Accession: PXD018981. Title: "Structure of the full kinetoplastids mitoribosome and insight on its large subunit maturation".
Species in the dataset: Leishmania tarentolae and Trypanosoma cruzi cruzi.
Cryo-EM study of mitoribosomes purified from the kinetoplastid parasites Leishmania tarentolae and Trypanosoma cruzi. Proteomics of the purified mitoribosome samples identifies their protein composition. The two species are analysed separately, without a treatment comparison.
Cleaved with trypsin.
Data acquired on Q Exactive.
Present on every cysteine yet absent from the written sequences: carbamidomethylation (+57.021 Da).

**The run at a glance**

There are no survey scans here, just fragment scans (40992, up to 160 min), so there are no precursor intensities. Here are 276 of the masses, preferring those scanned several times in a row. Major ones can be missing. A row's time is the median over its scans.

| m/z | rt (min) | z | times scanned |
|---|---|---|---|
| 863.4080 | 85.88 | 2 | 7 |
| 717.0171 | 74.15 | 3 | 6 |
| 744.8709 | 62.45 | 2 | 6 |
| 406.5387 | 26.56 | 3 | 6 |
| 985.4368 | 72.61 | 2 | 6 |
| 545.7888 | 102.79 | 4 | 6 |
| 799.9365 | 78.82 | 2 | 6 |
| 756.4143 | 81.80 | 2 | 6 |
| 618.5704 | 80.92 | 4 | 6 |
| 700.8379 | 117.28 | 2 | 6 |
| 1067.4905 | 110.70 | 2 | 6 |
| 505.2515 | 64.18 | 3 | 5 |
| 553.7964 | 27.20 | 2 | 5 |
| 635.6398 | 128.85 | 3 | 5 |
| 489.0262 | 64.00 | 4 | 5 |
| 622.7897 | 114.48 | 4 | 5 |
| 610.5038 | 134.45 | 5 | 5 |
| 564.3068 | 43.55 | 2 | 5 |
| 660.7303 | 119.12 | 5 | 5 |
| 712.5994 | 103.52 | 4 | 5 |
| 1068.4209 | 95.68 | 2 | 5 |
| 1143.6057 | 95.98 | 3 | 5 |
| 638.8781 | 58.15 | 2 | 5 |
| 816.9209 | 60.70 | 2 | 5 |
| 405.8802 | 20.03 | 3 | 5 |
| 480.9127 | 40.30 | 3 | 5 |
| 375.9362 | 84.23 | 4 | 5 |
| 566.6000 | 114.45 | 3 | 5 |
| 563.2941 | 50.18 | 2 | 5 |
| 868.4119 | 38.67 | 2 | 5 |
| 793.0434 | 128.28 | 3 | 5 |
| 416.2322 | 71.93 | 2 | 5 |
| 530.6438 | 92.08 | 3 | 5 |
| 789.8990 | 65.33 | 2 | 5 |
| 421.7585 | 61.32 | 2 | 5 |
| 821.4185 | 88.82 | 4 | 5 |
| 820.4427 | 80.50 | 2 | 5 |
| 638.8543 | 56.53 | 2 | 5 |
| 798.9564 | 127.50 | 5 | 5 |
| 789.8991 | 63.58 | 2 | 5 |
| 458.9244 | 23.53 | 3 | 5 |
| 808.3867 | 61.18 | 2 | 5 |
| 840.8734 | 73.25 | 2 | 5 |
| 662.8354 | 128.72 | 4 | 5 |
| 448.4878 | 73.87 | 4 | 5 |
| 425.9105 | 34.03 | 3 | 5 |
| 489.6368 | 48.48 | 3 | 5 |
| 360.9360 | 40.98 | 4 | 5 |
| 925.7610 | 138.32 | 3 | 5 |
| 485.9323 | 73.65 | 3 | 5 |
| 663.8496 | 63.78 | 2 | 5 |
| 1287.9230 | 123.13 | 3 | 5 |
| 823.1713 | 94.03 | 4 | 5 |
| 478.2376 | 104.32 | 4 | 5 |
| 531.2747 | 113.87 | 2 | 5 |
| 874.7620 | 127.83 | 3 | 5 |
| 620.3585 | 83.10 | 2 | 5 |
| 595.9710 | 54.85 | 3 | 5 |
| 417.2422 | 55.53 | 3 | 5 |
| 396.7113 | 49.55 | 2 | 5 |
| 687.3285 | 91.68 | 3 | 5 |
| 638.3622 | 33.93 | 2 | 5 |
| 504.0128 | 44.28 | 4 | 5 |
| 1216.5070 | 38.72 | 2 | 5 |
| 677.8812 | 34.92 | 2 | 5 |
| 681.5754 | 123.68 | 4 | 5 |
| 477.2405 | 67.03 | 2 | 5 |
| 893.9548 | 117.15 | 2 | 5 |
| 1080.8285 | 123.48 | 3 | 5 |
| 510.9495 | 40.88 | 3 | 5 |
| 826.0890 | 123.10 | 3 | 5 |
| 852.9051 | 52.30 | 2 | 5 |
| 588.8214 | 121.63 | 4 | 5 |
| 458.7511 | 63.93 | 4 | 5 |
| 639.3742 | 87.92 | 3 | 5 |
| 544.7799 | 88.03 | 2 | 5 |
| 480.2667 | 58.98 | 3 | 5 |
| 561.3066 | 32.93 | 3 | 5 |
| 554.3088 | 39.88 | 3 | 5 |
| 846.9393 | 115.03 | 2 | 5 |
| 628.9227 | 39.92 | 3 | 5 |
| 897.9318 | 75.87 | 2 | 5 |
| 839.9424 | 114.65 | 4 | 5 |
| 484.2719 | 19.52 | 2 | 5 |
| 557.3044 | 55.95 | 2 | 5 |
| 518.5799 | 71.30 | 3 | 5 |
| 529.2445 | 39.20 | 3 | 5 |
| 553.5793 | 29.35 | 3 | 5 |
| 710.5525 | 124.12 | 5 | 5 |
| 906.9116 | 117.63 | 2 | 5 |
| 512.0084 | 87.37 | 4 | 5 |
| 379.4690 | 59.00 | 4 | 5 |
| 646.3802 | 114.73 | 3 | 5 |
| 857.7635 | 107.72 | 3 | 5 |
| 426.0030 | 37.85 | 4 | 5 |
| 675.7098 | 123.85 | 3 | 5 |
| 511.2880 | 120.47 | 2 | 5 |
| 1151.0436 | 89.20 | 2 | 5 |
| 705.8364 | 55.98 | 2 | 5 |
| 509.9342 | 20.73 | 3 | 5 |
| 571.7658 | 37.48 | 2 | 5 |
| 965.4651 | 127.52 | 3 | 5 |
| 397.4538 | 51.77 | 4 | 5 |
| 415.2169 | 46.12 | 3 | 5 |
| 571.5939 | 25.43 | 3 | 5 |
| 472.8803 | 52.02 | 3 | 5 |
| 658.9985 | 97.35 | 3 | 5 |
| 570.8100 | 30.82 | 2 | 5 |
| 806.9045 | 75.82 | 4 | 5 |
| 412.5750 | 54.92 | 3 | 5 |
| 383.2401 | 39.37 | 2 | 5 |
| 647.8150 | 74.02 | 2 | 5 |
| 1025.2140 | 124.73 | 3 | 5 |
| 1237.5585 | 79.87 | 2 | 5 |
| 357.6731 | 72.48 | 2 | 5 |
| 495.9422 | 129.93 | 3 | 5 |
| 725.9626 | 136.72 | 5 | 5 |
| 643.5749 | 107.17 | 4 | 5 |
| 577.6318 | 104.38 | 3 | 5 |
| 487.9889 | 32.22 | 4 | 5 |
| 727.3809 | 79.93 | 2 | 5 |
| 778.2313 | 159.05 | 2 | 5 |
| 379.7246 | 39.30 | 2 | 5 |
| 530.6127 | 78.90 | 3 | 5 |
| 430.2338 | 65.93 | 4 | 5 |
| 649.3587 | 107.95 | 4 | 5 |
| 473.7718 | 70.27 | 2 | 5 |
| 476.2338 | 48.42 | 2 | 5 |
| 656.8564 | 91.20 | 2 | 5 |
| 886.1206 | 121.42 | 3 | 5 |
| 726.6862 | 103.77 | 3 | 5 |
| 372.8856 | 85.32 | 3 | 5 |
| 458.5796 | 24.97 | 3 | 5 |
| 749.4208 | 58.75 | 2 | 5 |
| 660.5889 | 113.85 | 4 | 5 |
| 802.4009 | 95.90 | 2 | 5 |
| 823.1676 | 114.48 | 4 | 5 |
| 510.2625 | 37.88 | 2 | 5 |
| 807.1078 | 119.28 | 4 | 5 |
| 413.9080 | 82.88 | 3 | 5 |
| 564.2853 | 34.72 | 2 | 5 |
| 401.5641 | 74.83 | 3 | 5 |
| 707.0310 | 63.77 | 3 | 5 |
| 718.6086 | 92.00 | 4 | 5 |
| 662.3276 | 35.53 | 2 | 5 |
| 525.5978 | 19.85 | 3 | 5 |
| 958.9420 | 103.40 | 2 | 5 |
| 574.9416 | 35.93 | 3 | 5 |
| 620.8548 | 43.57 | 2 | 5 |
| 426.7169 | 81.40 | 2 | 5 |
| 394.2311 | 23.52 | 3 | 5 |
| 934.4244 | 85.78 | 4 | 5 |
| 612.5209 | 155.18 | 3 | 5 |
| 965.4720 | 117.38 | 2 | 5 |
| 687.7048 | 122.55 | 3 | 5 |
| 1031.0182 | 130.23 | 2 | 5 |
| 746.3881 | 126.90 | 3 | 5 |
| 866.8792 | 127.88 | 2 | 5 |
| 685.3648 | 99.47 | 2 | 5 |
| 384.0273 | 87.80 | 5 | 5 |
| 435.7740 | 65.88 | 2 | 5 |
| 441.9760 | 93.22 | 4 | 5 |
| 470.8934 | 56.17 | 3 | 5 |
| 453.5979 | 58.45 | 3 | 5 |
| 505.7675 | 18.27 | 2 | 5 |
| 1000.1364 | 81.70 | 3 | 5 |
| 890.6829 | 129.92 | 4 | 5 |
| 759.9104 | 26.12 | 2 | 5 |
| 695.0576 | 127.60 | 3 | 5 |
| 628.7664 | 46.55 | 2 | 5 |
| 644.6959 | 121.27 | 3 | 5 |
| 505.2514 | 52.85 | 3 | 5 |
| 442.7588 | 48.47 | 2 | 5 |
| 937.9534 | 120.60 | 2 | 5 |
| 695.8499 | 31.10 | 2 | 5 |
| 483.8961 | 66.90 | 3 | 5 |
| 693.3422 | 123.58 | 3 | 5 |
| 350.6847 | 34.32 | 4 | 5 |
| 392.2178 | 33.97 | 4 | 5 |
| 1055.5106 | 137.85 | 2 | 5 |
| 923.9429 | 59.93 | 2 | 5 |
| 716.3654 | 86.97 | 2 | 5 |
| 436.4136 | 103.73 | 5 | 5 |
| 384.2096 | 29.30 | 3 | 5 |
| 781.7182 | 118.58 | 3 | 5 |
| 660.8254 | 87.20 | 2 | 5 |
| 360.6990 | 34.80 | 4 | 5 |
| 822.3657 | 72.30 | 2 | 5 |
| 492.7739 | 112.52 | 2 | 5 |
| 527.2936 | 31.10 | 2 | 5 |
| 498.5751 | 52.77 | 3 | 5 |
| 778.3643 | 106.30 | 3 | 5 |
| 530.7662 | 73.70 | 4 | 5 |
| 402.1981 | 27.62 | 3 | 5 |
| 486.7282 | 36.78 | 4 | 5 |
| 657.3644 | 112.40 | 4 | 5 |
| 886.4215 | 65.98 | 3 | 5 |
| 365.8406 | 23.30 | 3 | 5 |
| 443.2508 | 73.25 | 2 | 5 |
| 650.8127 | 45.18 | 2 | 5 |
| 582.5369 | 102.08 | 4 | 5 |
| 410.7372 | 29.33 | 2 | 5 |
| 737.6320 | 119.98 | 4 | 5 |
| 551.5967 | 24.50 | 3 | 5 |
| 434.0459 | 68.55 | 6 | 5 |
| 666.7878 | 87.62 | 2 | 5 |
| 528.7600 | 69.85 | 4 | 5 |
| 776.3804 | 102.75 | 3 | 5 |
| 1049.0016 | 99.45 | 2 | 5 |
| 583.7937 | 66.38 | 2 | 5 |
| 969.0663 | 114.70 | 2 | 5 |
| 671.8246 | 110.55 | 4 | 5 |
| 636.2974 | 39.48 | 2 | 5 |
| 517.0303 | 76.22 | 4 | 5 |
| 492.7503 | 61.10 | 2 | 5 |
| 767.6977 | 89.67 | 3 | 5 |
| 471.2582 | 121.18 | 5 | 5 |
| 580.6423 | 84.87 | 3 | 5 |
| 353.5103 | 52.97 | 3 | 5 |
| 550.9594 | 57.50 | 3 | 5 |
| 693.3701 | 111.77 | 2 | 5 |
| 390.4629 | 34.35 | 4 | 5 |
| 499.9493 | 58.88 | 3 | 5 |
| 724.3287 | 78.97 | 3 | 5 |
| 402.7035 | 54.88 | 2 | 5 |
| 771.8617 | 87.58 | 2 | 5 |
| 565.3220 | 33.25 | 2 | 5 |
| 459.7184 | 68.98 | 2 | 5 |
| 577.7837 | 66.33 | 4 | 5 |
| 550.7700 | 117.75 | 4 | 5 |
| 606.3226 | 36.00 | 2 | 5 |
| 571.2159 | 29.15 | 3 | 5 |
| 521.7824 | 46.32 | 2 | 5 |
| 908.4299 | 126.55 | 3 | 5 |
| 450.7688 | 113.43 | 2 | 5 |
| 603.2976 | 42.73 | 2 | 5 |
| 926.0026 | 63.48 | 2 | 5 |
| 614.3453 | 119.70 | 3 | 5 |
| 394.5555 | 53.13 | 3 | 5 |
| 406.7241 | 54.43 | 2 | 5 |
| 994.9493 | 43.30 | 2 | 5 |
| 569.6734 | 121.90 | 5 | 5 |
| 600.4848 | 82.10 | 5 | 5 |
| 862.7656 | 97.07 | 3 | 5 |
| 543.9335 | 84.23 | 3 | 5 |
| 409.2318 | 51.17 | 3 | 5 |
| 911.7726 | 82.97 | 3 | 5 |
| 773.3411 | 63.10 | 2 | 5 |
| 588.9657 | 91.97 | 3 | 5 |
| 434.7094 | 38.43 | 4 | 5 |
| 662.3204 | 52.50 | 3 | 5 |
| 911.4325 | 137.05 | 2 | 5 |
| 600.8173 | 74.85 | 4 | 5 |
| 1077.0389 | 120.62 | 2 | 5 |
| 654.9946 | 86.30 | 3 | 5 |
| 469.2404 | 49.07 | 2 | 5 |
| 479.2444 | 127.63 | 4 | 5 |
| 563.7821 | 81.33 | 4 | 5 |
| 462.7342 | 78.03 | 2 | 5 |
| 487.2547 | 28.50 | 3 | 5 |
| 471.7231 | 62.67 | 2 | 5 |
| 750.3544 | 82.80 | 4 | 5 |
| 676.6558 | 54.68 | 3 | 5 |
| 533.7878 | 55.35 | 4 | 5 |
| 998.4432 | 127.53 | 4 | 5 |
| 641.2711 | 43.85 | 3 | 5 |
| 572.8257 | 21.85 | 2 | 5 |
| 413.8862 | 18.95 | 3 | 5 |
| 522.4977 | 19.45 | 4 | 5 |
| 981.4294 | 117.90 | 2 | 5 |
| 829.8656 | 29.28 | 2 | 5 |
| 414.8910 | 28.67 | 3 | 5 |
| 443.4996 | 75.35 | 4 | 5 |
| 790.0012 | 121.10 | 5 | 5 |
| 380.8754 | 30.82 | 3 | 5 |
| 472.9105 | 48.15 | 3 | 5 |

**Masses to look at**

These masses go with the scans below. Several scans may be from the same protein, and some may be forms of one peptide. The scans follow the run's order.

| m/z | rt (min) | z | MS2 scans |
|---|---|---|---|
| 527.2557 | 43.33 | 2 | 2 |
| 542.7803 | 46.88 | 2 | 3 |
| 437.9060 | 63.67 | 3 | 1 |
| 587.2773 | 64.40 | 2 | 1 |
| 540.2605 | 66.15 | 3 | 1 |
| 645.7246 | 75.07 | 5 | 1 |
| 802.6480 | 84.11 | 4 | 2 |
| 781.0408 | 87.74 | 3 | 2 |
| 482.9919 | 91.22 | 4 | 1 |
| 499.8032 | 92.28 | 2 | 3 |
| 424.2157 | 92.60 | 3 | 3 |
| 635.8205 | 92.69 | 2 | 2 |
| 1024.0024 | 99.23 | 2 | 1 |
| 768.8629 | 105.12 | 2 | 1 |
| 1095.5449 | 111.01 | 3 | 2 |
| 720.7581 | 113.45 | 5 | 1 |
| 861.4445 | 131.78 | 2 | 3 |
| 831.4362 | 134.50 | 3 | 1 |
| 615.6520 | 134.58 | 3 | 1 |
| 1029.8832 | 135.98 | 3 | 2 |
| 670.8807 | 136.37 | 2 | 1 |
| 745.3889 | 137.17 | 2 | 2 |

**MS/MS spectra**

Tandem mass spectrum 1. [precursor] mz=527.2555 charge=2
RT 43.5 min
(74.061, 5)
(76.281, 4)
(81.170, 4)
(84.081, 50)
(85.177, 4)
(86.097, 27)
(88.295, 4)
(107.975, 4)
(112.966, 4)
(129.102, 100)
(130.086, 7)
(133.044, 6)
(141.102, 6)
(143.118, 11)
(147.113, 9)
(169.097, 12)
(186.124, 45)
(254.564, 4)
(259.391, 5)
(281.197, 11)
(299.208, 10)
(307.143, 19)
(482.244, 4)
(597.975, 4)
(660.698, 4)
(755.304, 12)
Possible peptides: no peptide assigned

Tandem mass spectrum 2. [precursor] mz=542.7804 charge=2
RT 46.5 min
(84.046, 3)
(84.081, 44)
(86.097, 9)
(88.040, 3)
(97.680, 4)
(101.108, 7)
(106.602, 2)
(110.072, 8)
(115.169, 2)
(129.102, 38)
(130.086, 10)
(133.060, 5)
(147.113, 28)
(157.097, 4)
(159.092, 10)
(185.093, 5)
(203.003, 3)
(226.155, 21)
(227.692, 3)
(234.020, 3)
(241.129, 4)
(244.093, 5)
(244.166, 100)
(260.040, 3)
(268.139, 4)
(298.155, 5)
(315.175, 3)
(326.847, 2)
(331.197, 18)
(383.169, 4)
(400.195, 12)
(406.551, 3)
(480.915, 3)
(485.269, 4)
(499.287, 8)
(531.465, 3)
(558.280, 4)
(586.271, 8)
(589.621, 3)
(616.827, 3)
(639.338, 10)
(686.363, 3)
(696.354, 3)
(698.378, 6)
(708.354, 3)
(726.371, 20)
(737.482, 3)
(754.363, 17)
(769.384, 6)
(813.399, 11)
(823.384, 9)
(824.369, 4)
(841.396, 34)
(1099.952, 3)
Possible peptides: {"DQRWPASPK": "very high"}
Fragment ions:
84.046  imm Q-17
84.081  imm K-17
88.040  a(1)
101.108  imm K
129.102  y(1)-18
130.086  y(1)-17
147.113  y(1)
157.097  internal SP-28
159.092  imm W
185.093  internal SP
226.155  y(2)-18
244.093  b(2)
244.166  y(2)
331.197  y(3)
383.169  b(3)-17
400.195  b(3)
485.269  y(8)^2+
499.287  y(5)
558.280  a(4)
586.271  b(4)
726.371  a(6)
754.363  b(6)
813.399  a(7)
823.384  b(7)-18
824.369  b(7)-17
841.396  b(7)

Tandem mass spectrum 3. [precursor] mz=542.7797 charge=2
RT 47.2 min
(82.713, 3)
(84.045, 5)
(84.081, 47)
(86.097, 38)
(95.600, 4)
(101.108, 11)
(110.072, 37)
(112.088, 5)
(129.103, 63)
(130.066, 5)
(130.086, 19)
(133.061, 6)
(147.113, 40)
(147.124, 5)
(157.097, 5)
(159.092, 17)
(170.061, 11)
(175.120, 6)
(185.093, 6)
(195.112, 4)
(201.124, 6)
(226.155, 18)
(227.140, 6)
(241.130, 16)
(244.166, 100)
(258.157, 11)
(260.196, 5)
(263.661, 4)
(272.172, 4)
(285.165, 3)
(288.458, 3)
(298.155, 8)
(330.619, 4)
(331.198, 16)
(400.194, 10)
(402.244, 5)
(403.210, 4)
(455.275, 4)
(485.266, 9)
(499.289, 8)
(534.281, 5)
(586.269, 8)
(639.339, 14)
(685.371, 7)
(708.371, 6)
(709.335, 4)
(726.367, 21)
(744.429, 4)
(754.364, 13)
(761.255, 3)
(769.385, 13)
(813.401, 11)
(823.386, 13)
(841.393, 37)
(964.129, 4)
The same precursor as scan 2. The peaks in common include that scan's b(4), b(6), b(7), y(1), y(2), y(3), y(5) and y(8)^2+.
Possible peptides: {"DQRWPASPK": "very high"}
Fragment ions:
84.045  imm Q-17
84.081  imm K-17
101.108  imm K
112.088  imm R-17
129.103  y(1)-18
130.086  y(1)-17
147.113  y(1)
157.097  internal SP-28
159.092  imm W
185.093  internal SP
226.155  y(2)-18
227.140  y(2)-17
244.166  y(2)
285.165  internal QR
331.198  y(3)
400.194  b(3)
485.266  y(8)^2+
499.289  y(5)
586.269  b(4)
685.371  y(6)
726.367  a(6)
754.364  b(6)
813.401  a(7)
823.386  b(7)-18
841.393  b(7)

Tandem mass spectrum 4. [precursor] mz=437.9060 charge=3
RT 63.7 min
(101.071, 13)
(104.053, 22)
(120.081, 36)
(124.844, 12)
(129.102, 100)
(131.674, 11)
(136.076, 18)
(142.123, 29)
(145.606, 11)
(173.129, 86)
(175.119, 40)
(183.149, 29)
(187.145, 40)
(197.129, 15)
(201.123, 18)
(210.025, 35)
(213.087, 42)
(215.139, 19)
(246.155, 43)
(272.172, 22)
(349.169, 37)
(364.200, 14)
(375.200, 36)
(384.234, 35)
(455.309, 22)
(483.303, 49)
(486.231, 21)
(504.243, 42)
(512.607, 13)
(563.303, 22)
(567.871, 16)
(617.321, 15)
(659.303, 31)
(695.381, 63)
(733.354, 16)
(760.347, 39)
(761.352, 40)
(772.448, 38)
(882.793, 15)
Possible peptides: {"LRNVPDIEEAR": "very high"}
Fragment ions:
175.119  y(1)
246.155  y(2)
375.200  y(3)
384.234  b(3)
455.309  a(4)
483.303  b(4)
486.231  y(4)-18
504.243  y(4)
617.321  y(5)
695.381  b(6)

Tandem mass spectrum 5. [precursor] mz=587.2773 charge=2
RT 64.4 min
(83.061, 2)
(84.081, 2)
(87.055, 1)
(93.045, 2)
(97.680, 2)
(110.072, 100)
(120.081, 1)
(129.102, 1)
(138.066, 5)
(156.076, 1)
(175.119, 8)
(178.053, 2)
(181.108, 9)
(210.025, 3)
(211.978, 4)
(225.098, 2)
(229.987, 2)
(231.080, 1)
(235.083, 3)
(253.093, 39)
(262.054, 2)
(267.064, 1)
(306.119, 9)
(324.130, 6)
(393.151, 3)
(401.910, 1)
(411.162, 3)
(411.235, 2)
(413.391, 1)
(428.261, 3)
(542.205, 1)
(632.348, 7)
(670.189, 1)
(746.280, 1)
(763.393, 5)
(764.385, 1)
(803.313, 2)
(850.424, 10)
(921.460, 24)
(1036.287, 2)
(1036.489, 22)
Possible peptides: {"HDASMGFGPVR": "very high"}
Fragment ions:
110.072  imm H
120.081  imm F
175.119  y(1)
225.098  a(2)
235.083  b(2)-18
253.093  b(2)
306.119  b(3)-18
324.130  b(3)
393.151  b(4)-18
411.162  b(4)
411.235  y(4)-17
428.261  y(4)
542.205  b(5)
632.348  y(6)
763.393  y(7)
803.313  b(8)
850.424  y(8)
921.460  y(9)
1036.489  y(10)

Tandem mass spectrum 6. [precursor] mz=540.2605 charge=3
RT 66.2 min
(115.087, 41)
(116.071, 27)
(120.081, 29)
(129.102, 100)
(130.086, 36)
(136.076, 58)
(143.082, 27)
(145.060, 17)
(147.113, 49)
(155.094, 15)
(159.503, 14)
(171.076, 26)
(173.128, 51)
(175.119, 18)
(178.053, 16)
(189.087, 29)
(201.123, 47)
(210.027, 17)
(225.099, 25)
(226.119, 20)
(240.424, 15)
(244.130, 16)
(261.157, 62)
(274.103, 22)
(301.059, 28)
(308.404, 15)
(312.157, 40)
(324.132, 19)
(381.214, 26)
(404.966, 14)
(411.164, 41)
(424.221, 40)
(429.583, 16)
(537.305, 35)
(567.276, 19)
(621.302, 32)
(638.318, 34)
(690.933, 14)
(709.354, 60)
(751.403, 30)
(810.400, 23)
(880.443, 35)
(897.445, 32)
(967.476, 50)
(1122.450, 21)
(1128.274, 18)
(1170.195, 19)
Possible peptides: {"GEHSPLTSTGDLYNK": "very high"}
Fragment ions:
129.102  y(1)-18
130.086  y(1)-17
136.076  imm Y
147.113  y(1)
244.130  y(2)-17
261.157  y(2)
274.103  internal TGD
324.132  b(3)
411.164  b(4)
424.221  y(3)
537.305  y(4)
621.302  b(6)
709.354  y(6)
810.400  y(7)
Probably mixed in: ISEIAADYAK (2+, m/z 540.78): b(2) 201.123, y(3) 381.214, y(5) 567.276, y(6) 638.318, y(7) 751.403, y(8) 880.443, y(9) 967.476

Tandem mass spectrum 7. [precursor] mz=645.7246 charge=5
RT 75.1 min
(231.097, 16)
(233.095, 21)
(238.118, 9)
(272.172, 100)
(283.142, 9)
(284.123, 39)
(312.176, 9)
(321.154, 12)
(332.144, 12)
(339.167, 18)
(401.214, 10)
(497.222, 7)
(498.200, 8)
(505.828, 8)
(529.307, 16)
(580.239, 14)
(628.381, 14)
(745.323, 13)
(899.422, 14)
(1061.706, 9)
Possible peptides: {"QATMTETPTWHRPLQCSSVKQEVKEPR": "low"}
Fragment ions:
231.097  internal TE
233.095  internal TM
272.172  y(2)
283.142  b(3)-18
284.123  b(3)-17
332.144  internal TET
401.214  y(3)
529.307  y(4)
628.381  y(5)
745.323  b(7)-18
899.422  b(23)^3+

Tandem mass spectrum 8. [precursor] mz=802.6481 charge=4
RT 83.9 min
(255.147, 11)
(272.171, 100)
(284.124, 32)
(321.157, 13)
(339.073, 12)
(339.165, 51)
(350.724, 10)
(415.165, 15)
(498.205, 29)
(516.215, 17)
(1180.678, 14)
Possible peptides: {"(pyro)-QATMTETPTWHRPLQCSSVKQEVKEPR": "low"}
Fragment ions:
255.147  y(2)-17
272.171  y(2)
284.124  b(3)
415.165  b(4)
498.205  b(5)-18
516.215  b(5)

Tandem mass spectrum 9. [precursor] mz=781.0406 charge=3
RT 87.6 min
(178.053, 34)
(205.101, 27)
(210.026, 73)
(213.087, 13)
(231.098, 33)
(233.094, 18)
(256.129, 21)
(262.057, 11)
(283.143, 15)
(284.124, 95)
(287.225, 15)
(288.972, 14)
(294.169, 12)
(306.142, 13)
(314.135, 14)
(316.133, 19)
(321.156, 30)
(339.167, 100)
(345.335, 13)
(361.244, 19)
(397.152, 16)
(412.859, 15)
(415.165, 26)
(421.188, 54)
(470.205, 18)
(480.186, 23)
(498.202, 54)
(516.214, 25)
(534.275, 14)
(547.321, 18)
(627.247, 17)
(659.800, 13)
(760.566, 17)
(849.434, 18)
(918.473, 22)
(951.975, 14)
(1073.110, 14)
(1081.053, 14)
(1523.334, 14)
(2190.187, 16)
Possible peptides: {"(pyro)-QATMTETPTWHRPLQCSSVK": "low"}
Fragment ions:
256.129  a(3)
284.124  b(3)
397.152  b(4)-18
415.165  b(4)
498.202  b(5)-18
516.214  b(5)
627.247  b(6)-18
918.473  y(8)

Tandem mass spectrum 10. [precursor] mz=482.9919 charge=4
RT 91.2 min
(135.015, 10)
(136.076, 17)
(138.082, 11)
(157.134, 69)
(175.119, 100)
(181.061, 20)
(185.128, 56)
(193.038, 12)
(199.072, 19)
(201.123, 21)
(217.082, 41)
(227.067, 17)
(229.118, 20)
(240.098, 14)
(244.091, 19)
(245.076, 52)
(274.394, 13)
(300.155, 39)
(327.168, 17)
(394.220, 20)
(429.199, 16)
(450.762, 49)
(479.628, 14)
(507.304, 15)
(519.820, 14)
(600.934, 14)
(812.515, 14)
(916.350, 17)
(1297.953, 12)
Possible peptides: {"ALDEQDEDLLGYRVHR": "high"}
Fragment ions:
136.076  imm Y
157.134  a(2)
175.119  y(1)
185.128  b(2)
201.123  internal LD-28
217.082  internal DE-28
227.067  internal DE-18
229.118  internal LD
244.091  internal QD
245.076  internal DE
300.155  b(3)
394.220  y(6)^2+
429.199  b(4)
450.762  y(7)^2+
507.304  y(8)^2+
916.350  b(8)

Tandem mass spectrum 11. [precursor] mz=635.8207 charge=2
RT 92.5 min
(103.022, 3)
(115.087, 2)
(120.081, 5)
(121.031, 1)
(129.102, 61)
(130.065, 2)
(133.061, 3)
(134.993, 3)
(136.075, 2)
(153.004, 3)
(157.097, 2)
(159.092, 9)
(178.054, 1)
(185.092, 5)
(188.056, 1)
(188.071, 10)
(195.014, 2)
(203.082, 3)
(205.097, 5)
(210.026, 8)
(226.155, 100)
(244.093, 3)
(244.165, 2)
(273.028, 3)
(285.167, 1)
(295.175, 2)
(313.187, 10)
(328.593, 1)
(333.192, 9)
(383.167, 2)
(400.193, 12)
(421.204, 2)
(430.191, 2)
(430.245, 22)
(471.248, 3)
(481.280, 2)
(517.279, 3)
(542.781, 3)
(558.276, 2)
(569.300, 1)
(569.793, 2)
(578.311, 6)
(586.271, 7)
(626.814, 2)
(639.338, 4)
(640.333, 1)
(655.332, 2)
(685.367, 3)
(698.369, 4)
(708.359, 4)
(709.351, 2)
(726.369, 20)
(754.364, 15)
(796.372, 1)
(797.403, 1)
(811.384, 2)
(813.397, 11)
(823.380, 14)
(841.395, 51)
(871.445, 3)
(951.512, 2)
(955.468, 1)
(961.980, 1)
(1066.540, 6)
Compared with scan 2, the neutral mass is about 186.08 Da heavier. Recurring here: scan 2's b(2), b(3), b(4), b(6) and b(7). Shifted by that mass, divided by the ion's charge: that scan's y(1) to 333.192 (y(2) here), y(2) to 430.245 (y(3) here), y(3) to 517.279 (y(4) here), y(5) to 685.367 (y(6) here), y(8)^2+ to 578.311 (y(9)^2+ here).
Possible peptides: {"DQRWPASPKW": "very high"}
Fragment ions:
159.092  imm W
205.097  y(1)
244.093  b(2)
295.175  internal SPK-18
313.187  internal SPK
333.192  y(2)
383.167  b(3)-17
400.193  b(3)
421.204  b(7)^2+
430.245  y(3)
471.248  internal QRW
481.280  internal PASPK
517.279  y(4)
558.276  a(4)
569.300  y(9)-18^2+
569.793  y(9)-17^2+
578.311  y(9)^2+
586.271  b(4)
626.814  precursor-18^2+
685.367  y(6)
726.369  a(6)
754.364  b(6)
813.397  a(7)
823.380  b(7)-18
841.395  b(7)
871.445  y(7)
1066.540  b(9)

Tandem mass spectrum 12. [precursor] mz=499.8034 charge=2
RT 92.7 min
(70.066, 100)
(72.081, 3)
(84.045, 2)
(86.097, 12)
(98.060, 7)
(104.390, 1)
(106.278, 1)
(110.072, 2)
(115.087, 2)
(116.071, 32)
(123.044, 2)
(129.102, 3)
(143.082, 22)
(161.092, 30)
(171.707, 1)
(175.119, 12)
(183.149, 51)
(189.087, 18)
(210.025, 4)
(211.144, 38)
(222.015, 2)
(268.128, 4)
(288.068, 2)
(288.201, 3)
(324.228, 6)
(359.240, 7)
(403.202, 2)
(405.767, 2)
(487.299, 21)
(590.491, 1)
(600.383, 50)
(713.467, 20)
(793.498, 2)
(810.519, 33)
Possible peptides: {"STPLLQALR": "very high"}
Fragment ions:
70.066  imm P
84.045  imm Q-17
86.097  imm L/I
161.092  a(2)
175.119  y(1)
183.149  internal PL-28
189.087  b(2)
211.144  internal PL
268.128  b(3)-18
288.201  y(2)
324.228  internal PLL
359.240  y(3)
405.767  y(7)^2+
487.299  y(4)
600.383  y(5)
713.467  y(6)
793.498  y(7)-17
810.519  y(7)

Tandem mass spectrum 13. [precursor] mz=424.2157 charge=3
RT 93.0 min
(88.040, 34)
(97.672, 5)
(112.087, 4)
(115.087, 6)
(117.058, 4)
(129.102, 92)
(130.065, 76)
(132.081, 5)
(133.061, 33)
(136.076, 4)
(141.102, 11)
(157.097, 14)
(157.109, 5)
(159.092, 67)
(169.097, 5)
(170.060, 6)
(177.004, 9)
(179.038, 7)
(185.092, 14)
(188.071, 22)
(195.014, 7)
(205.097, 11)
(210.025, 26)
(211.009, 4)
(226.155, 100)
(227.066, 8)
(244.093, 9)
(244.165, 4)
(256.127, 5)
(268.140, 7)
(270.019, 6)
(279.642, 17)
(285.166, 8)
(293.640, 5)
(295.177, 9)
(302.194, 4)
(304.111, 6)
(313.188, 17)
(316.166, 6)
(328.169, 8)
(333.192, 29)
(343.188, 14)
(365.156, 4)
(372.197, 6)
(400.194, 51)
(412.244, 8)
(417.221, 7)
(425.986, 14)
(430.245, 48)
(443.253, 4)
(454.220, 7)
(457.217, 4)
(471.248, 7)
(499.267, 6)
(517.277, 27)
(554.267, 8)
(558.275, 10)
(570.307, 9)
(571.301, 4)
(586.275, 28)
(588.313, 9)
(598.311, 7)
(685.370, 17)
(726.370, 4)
Same neutral mass as scan 11, in a different charge state and at about the same time. Shared peaks include scan 11's b(2), b(3), b(4), y(1), y(2), y(3), y(4) and y(6).
Possible peptides: {"DQRWPASPKW": "very high"}
Fragment ions:
88.040  a(1)
112.087  imm R-17
159.092  imm W
205.097  y(1)
227.066  b(2)-17
244.093  b(2)
256.127  internal PAS
293.640  b(4)^2+
295.177  internal SPK-18
313.188  internal SPK
316.166  y(2)-17
333.192  y(2)
343.188  y(6)^2+
372.197  a(3)
400.194  b(3)
430.245  y(3)
471.248  internal QRW
499.267  y(4)-18
517.277  y(4)
558.275  a(4)
570.307  y(5)-18
586.275  b(4)
588.313  y(5)
685.370  y(6)

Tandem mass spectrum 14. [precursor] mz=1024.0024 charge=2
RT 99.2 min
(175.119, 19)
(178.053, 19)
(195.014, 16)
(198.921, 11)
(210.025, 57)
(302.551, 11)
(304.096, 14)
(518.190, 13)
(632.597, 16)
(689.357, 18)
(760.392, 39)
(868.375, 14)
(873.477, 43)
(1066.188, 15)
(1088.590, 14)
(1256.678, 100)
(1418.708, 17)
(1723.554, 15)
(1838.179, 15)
Possible peptides: unassigned

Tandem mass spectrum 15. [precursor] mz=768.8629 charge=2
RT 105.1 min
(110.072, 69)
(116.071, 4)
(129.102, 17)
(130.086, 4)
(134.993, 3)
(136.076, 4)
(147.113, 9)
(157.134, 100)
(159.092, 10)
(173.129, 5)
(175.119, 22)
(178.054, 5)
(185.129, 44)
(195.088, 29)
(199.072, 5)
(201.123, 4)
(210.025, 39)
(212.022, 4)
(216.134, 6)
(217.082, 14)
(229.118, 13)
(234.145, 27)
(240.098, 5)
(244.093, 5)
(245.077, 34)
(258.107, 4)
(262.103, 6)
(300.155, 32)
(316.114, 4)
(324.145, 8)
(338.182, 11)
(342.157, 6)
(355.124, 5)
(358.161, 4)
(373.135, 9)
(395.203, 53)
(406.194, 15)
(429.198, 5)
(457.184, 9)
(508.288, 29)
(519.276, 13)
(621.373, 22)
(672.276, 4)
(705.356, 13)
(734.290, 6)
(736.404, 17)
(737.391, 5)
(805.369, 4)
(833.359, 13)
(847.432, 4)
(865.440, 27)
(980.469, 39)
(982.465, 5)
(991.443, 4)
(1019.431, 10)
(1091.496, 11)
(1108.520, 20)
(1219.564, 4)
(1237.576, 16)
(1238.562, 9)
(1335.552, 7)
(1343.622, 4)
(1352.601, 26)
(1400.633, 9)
Against scan 10, the neutral mass is about 392.23 Da lighter. The peaks in common include scan 10's b(2), b(3), b(4) and y(1).
Possible peptides: {"ALDEQDEDLLGYR": "very high"}
Fragment ions:
136.076  imm Y
157.134  a(2)
175.119  y(1)
185.129  b(2)
201.123  internal LD-28
217.082  internal DE-28
229.118  internal LD
240.098  internal EQ-18
244.093  internal QD
245.077  internal DE
258.107  internal EQ
300.155  b(3)
338.182  y(2)
355.124  internal DEQ-18
358.161  internal LDE
373.135  internal DEQ
395.203  y(3)
429.198  b(4)
508.288  y(4)
621.373  y(5)
736.404  y(6)
847.432  y(7)-18
865.440  y(7)
980.469  y(8)
1091.496  y(9)-17
1108.520  y(9)
1219.564  y(10)-18
1237.576  y(10)
1352.601  y(11)
Probably mixed in: HGFDGGYVWLGDSK (2+, m/z 769.36): y(1) 147.113, b(2) 195.088, y(2) 234.145, b(3) 342.157, y(4) 406.194, b(4) 457.184, y(5) 519.276, y(6) 705.356, b(7) 734.290, b(8) 833.359, b(9) 1019.431, y(12) 1343.622

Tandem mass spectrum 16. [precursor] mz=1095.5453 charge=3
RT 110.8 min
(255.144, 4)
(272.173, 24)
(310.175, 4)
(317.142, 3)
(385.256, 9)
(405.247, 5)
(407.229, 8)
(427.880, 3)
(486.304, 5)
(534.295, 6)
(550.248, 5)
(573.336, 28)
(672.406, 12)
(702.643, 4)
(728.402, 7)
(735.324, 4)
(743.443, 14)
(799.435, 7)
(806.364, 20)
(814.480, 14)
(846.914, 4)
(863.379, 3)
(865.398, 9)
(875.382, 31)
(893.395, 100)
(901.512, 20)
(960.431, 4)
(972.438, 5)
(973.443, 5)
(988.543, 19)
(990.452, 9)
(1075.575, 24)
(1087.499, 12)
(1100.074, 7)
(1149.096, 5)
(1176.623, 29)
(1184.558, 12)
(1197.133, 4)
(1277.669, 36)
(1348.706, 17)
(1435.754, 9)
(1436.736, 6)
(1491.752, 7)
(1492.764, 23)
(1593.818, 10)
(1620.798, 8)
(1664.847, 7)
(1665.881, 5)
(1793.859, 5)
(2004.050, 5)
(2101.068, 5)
Possible peptides: {"MRFDNAASPPPPPLEATGSATTSSSAAVSTLPR": "very high"}
Fragment ions:
255.144  y(2)-17
272.173  y(2)
385.256  y(3)
407.229  a(3)
486.304  y(4)
534.295  internal PPPLE
550.248  b(4)
573.336  y(5)
672.406  y(6)
735.324  b(6)
743.443  y(7)
806.364  b(7)
814.480  y(8)
865.398  a(8)
875.382  b(8)-18
893.395  b(8)
901.512  y(9)
972.438  b(9)-18
973.443  b(9)-18 M+1
988.543  y(10)
990.452  b(9)
1075.575  y(11)
1087.499  b(10)
1176.623  y(12)
1184.558  b(11)
1277.669  y(13)
1348.706  y(14)
1435.754  y(15)
1491.752  b(14)
1492.764  y(16)
1593.818  y(17)
1620.798  b(15)
1664.847  y(18)
2004.050  y(21)
2101.068  y(22)

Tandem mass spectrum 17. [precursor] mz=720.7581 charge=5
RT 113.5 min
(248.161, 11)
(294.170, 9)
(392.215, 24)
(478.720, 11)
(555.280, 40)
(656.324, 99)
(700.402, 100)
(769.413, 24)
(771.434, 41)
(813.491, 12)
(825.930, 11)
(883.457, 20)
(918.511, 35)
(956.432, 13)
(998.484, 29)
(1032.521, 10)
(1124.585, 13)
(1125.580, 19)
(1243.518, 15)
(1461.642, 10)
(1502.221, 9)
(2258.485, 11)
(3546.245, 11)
Possible peptides: unassigned

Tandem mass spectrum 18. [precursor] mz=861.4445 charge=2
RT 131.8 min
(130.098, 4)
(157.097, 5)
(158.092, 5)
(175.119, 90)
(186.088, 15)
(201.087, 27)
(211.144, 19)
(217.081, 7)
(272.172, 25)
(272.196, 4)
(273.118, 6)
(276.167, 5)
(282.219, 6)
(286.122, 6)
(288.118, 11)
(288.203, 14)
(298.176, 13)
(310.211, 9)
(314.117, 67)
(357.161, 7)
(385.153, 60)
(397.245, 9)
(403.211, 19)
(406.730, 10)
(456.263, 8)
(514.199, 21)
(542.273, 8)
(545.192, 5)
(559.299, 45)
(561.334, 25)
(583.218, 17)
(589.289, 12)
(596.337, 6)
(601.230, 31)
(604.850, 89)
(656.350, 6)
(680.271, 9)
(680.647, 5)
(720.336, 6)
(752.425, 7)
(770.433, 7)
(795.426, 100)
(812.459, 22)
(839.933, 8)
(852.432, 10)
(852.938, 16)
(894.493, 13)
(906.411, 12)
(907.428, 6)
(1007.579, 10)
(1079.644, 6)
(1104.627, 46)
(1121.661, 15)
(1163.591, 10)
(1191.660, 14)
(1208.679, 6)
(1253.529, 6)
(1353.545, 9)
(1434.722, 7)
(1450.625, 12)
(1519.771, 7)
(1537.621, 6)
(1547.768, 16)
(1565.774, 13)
Possible peptides: unassigned

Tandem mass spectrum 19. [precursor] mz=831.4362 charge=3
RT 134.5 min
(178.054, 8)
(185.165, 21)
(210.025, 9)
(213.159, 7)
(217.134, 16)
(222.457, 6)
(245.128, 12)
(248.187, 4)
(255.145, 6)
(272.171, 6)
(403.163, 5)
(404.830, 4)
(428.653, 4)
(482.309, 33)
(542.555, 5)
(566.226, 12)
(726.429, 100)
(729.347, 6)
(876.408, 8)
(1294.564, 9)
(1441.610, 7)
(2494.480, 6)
Possible peptides: {"VLPSSMYPKDVSSDFIPFPLPR": "low"}
Fragment ions:
185.165  a(2)
213.159  b(2)
217.134  internal PF-28
245.128  internal PF
255.145  y(2)-17
272.171  y(2)
403.163  internal PSSM
482.309  y(4)
566.226  internal PSSMY
726.429  y(6)

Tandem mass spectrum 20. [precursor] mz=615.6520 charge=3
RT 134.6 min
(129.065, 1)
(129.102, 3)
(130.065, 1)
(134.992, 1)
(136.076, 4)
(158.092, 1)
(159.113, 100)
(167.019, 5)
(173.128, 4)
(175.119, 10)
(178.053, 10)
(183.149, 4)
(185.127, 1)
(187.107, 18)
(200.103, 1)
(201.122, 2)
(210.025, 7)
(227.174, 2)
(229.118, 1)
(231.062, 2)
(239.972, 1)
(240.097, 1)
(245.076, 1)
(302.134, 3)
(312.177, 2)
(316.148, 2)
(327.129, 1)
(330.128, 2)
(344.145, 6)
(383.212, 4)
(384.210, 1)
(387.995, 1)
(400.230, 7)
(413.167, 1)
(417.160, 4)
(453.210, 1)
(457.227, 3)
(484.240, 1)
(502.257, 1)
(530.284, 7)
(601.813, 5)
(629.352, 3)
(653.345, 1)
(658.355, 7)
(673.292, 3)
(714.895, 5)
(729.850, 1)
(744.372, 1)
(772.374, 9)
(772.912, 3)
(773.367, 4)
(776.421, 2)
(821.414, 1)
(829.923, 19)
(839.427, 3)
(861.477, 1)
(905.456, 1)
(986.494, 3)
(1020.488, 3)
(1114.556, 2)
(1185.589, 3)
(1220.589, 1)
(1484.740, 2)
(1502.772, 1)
Possible peptides: {"SVDDLLAQFWNRPQR": "very high"}
Fragment ions:
158.092  y(1)-17
159.113  a(2)
175.119  y(1)
185.127  internal LA
187.107  b(2)
200.103  internal AQ
201.122  internal DL-28
227.174  internal LL
229.118  internal DL
231.062  internal DD
302.134  b(3)
330.128  internal VDD
344.145  internal DDL
400.230  y(3)
417.160  b(4)
457.227  internal WNR
601.813  y(9)^2+
653.345  y(5)-17
658.355  y(10)^2+
714.895  y(11)^2+
821.414  y(13)-17^2+
829.923  y(13)^2+
839.427  y(6)-17
986.494  y(7)-17
1114.556  y(8)-17
1185.589  y(9)-17

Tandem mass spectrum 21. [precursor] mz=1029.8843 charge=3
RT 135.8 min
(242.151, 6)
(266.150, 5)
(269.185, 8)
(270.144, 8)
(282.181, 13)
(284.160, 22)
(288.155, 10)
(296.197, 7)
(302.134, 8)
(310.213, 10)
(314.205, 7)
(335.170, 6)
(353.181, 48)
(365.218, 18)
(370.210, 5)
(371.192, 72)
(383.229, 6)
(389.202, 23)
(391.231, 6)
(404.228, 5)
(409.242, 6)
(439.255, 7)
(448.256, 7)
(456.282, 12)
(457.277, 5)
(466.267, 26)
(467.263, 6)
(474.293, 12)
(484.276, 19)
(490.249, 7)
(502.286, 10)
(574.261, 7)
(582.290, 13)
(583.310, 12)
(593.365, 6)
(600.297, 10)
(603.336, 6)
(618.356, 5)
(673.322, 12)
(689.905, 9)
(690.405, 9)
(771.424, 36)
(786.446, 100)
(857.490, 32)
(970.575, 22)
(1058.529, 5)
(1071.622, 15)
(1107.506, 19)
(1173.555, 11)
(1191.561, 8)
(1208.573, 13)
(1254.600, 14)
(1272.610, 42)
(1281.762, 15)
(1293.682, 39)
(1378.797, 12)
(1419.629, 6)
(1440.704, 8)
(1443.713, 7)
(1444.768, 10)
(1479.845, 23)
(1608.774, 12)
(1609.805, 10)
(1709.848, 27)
Possible peptides: {"SISTLPALFYERDDTPPLTLAPALTQTR": "high"}
Fragment ions:
270.144  b(3)-18
282.181  internal LPA
288.155  b(3)
371.192  b(4)-18
383.229  internal TLPA
389.202  b(4)
404.228  y(3)
409.242  internal TPPL
474.293  a(5)
484.276  b(5)-18
502.286  b(5)
593.365  internal PPLTLA
618.356  y(5)
689.905  y(13)^2+
690.405  y(13)^2+ M+1
786.446  y(7)
857.490  y(8)
970.575  y(9)
1071.622  y(10)
1281.762  y(12)
1293.682  y(23)^2+
1378.797  y(13)
1479.845  y(14)
1608.774  b(14)
1709.848  b(15)

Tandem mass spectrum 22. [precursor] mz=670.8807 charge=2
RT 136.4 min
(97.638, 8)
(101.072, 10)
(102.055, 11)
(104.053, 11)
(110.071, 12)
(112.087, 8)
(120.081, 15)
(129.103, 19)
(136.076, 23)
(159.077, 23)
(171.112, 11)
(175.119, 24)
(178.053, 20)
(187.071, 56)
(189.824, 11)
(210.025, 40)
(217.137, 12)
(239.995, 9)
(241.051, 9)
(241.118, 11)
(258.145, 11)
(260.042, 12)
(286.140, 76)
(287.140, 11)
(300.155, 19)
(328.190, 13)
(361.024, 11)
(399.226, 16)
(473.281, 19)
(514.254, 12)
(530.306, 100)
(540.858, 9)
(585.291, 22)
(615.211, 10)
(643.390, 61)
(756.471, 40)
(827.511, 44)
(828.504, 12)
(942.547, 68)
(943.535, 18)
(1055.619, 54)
Possible peptides: {"DAVLDALLGGQIR": "very high"}
Fragment ions:
101.072  imm Q
112.087  imm R-17
159.077  a(2)
171.112  internal AV
175.119  y(1)
187.071  b(2)
258.145  a(3)
286.140  b(3)
300.155  internal LDA
328.190  internal VLD
399.226  b(4)
473.281  y(4)
514.254  b(5)
530.306  y(5)
585.291  b(6)
643.390  y(6)
756.471  y(7)
827.511  y(8)
942.547  y(9)
1055.619  y(10)

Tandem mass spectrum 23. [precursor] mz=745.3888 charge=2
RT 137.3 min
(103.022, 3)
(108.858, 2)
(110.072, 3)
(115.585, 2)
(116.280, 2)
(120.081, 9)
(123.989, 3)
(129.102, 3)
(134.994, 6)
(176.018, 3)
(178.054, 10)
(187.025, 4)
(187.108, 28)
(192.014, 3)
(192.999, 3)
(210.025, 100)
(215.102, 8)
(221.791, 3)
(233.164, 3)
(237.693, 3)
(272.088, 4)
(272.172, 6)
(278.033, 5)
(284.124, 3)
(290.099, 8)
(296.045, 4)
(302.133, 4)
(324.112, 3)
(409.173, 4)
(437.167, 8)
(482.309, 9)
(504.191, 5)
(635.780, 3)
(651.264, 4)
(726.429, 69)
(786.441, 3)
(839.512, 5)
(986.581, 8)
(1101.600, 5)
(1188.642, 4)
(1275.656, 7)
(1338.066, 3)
Possible peptides: {"DVSSDFIPFPLPR": "very high"}
Fragment ions:
120.081  imm F
187.108  a(2)
215.102  b(2)
272.088  internal SSD-18
272.172  y(2)
284.124  b(3)-18
290.099  internal SSD
302.133  b(3)
437.167  internal SSDF
482.309  y(4)
504.191  b(5)
651.264  b(6)
726.429  y(6)
839.512  y(7)
986.581  y(8)
1101.600  y(9)
1188.642  y(10)
1275.656  y(11)

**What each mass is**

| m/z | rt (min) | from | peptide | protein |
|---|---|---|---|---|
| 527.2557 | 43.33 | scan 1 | not assigned | - |
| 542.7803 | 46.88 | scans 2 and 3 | DQRWPASPK | C2H2-type domain-containing protein (A0A640KKP7) |
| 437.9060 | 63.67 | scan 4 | LRNVPDIEEAR | Uncharacterized protein (A0A640KKI3) |
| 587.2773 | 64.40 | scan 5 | HDASMGFGPVR | Uncharacterized protein (A0A640KKI3) |
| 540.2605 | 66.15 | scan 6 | GEHSPLTSTGDLYNK | Uncharacterized protein (A0A640KKI3) |
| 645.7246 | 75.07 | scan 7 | QATMTETPTWHRPLQCSSVKQEVKEPR (uncertain) | C2H2-type domain-containing protein (A0A640KKP7), if the peptide is right |
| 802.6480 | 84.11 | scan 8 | (pyro)-QATMTETPTWHRPLQCSSVKQEVKEPR (uncertain) | C2H2-type domain-containing protein (A0A640KKP7), if the peptide is right |
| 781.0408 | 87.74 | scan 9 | (pyro)-QATMTETPTWHRPLQCSSVK (uncertain) | C2H2-type domain-containing protein (A0A640KKP7), if the peptide is right |
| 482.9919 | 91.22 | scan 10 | ALDEQDEDLLGYRVHR | Uncharacterized protein (A0A640KKI3) |
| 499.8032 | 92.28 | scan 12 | STPLLQALR | Uncharacterized protein (A0A640KKI3) |
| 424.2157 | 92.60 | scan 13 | DQRWPASPKW | C2H2-type domain-containing protein (A0A640KKP7) |
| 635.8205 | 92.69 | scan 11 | DQRWPASPKW | C2H2-type domain-containing protein (A0A640KKP7) |
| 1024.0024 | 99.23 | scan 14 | not assigned | - |
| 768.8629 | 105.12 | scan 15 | ALDEQDEDLLGYR | Uncharacterized protein (A0A640KKI3) |
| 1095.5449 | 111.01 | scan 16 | MRFDNAASPPPPPLEATGSATTSSSAAVSTLPR | Uncharacterized protein (A0A640KKI3) |
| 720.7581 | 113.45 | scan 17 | not assigned | - |
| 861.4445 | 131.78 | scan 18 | not assigned | - |
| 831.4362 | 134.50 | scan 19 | VLPSSMYPKDVSSDFIPFPLPR (uncertain) | Uncharacterized protein (A0A640KKI3), if the peptide is right |
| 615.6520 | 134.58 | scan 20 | SVDDLLAQFWNRPQR | Uncharacterized protein (A0A640KKI3) |
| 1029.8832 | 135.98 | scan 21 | SISTLPALFYERDDTPPLTLAPALTQTR | Uncharacterized protein (A0A640KKI3) |
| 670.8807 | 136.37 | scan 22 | DAVLDALLGGQIR | Uncharacterized protein (A0A640KKI3) |
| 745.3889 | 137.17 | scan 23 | DVSSDFIPFPLPR | Uncharacterized protein (A0A640KKI3) |

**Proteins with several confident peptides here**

- Scans 2, 3, 11 and 13: 2 peptides of C2H2-type domain-containing protein (LtaPh_2903700, A0A640KKP7). These scans cover residues 165-174 of its 174 residues. Scans 7, 8 and 9 may belong here too.
- Scans 4, 5, 6, 10, 12, 15, 16, 20, 21, 22 and 23: 11 peptides of Uncharacterized protein (LtaPh_2710600, A0A640KKI3). These scans cover residues 104-136, 150-184, 251-266, 279-293, 546-558, 565-592 and 873-896 of its 996 residues. Scan 19 may belong here too.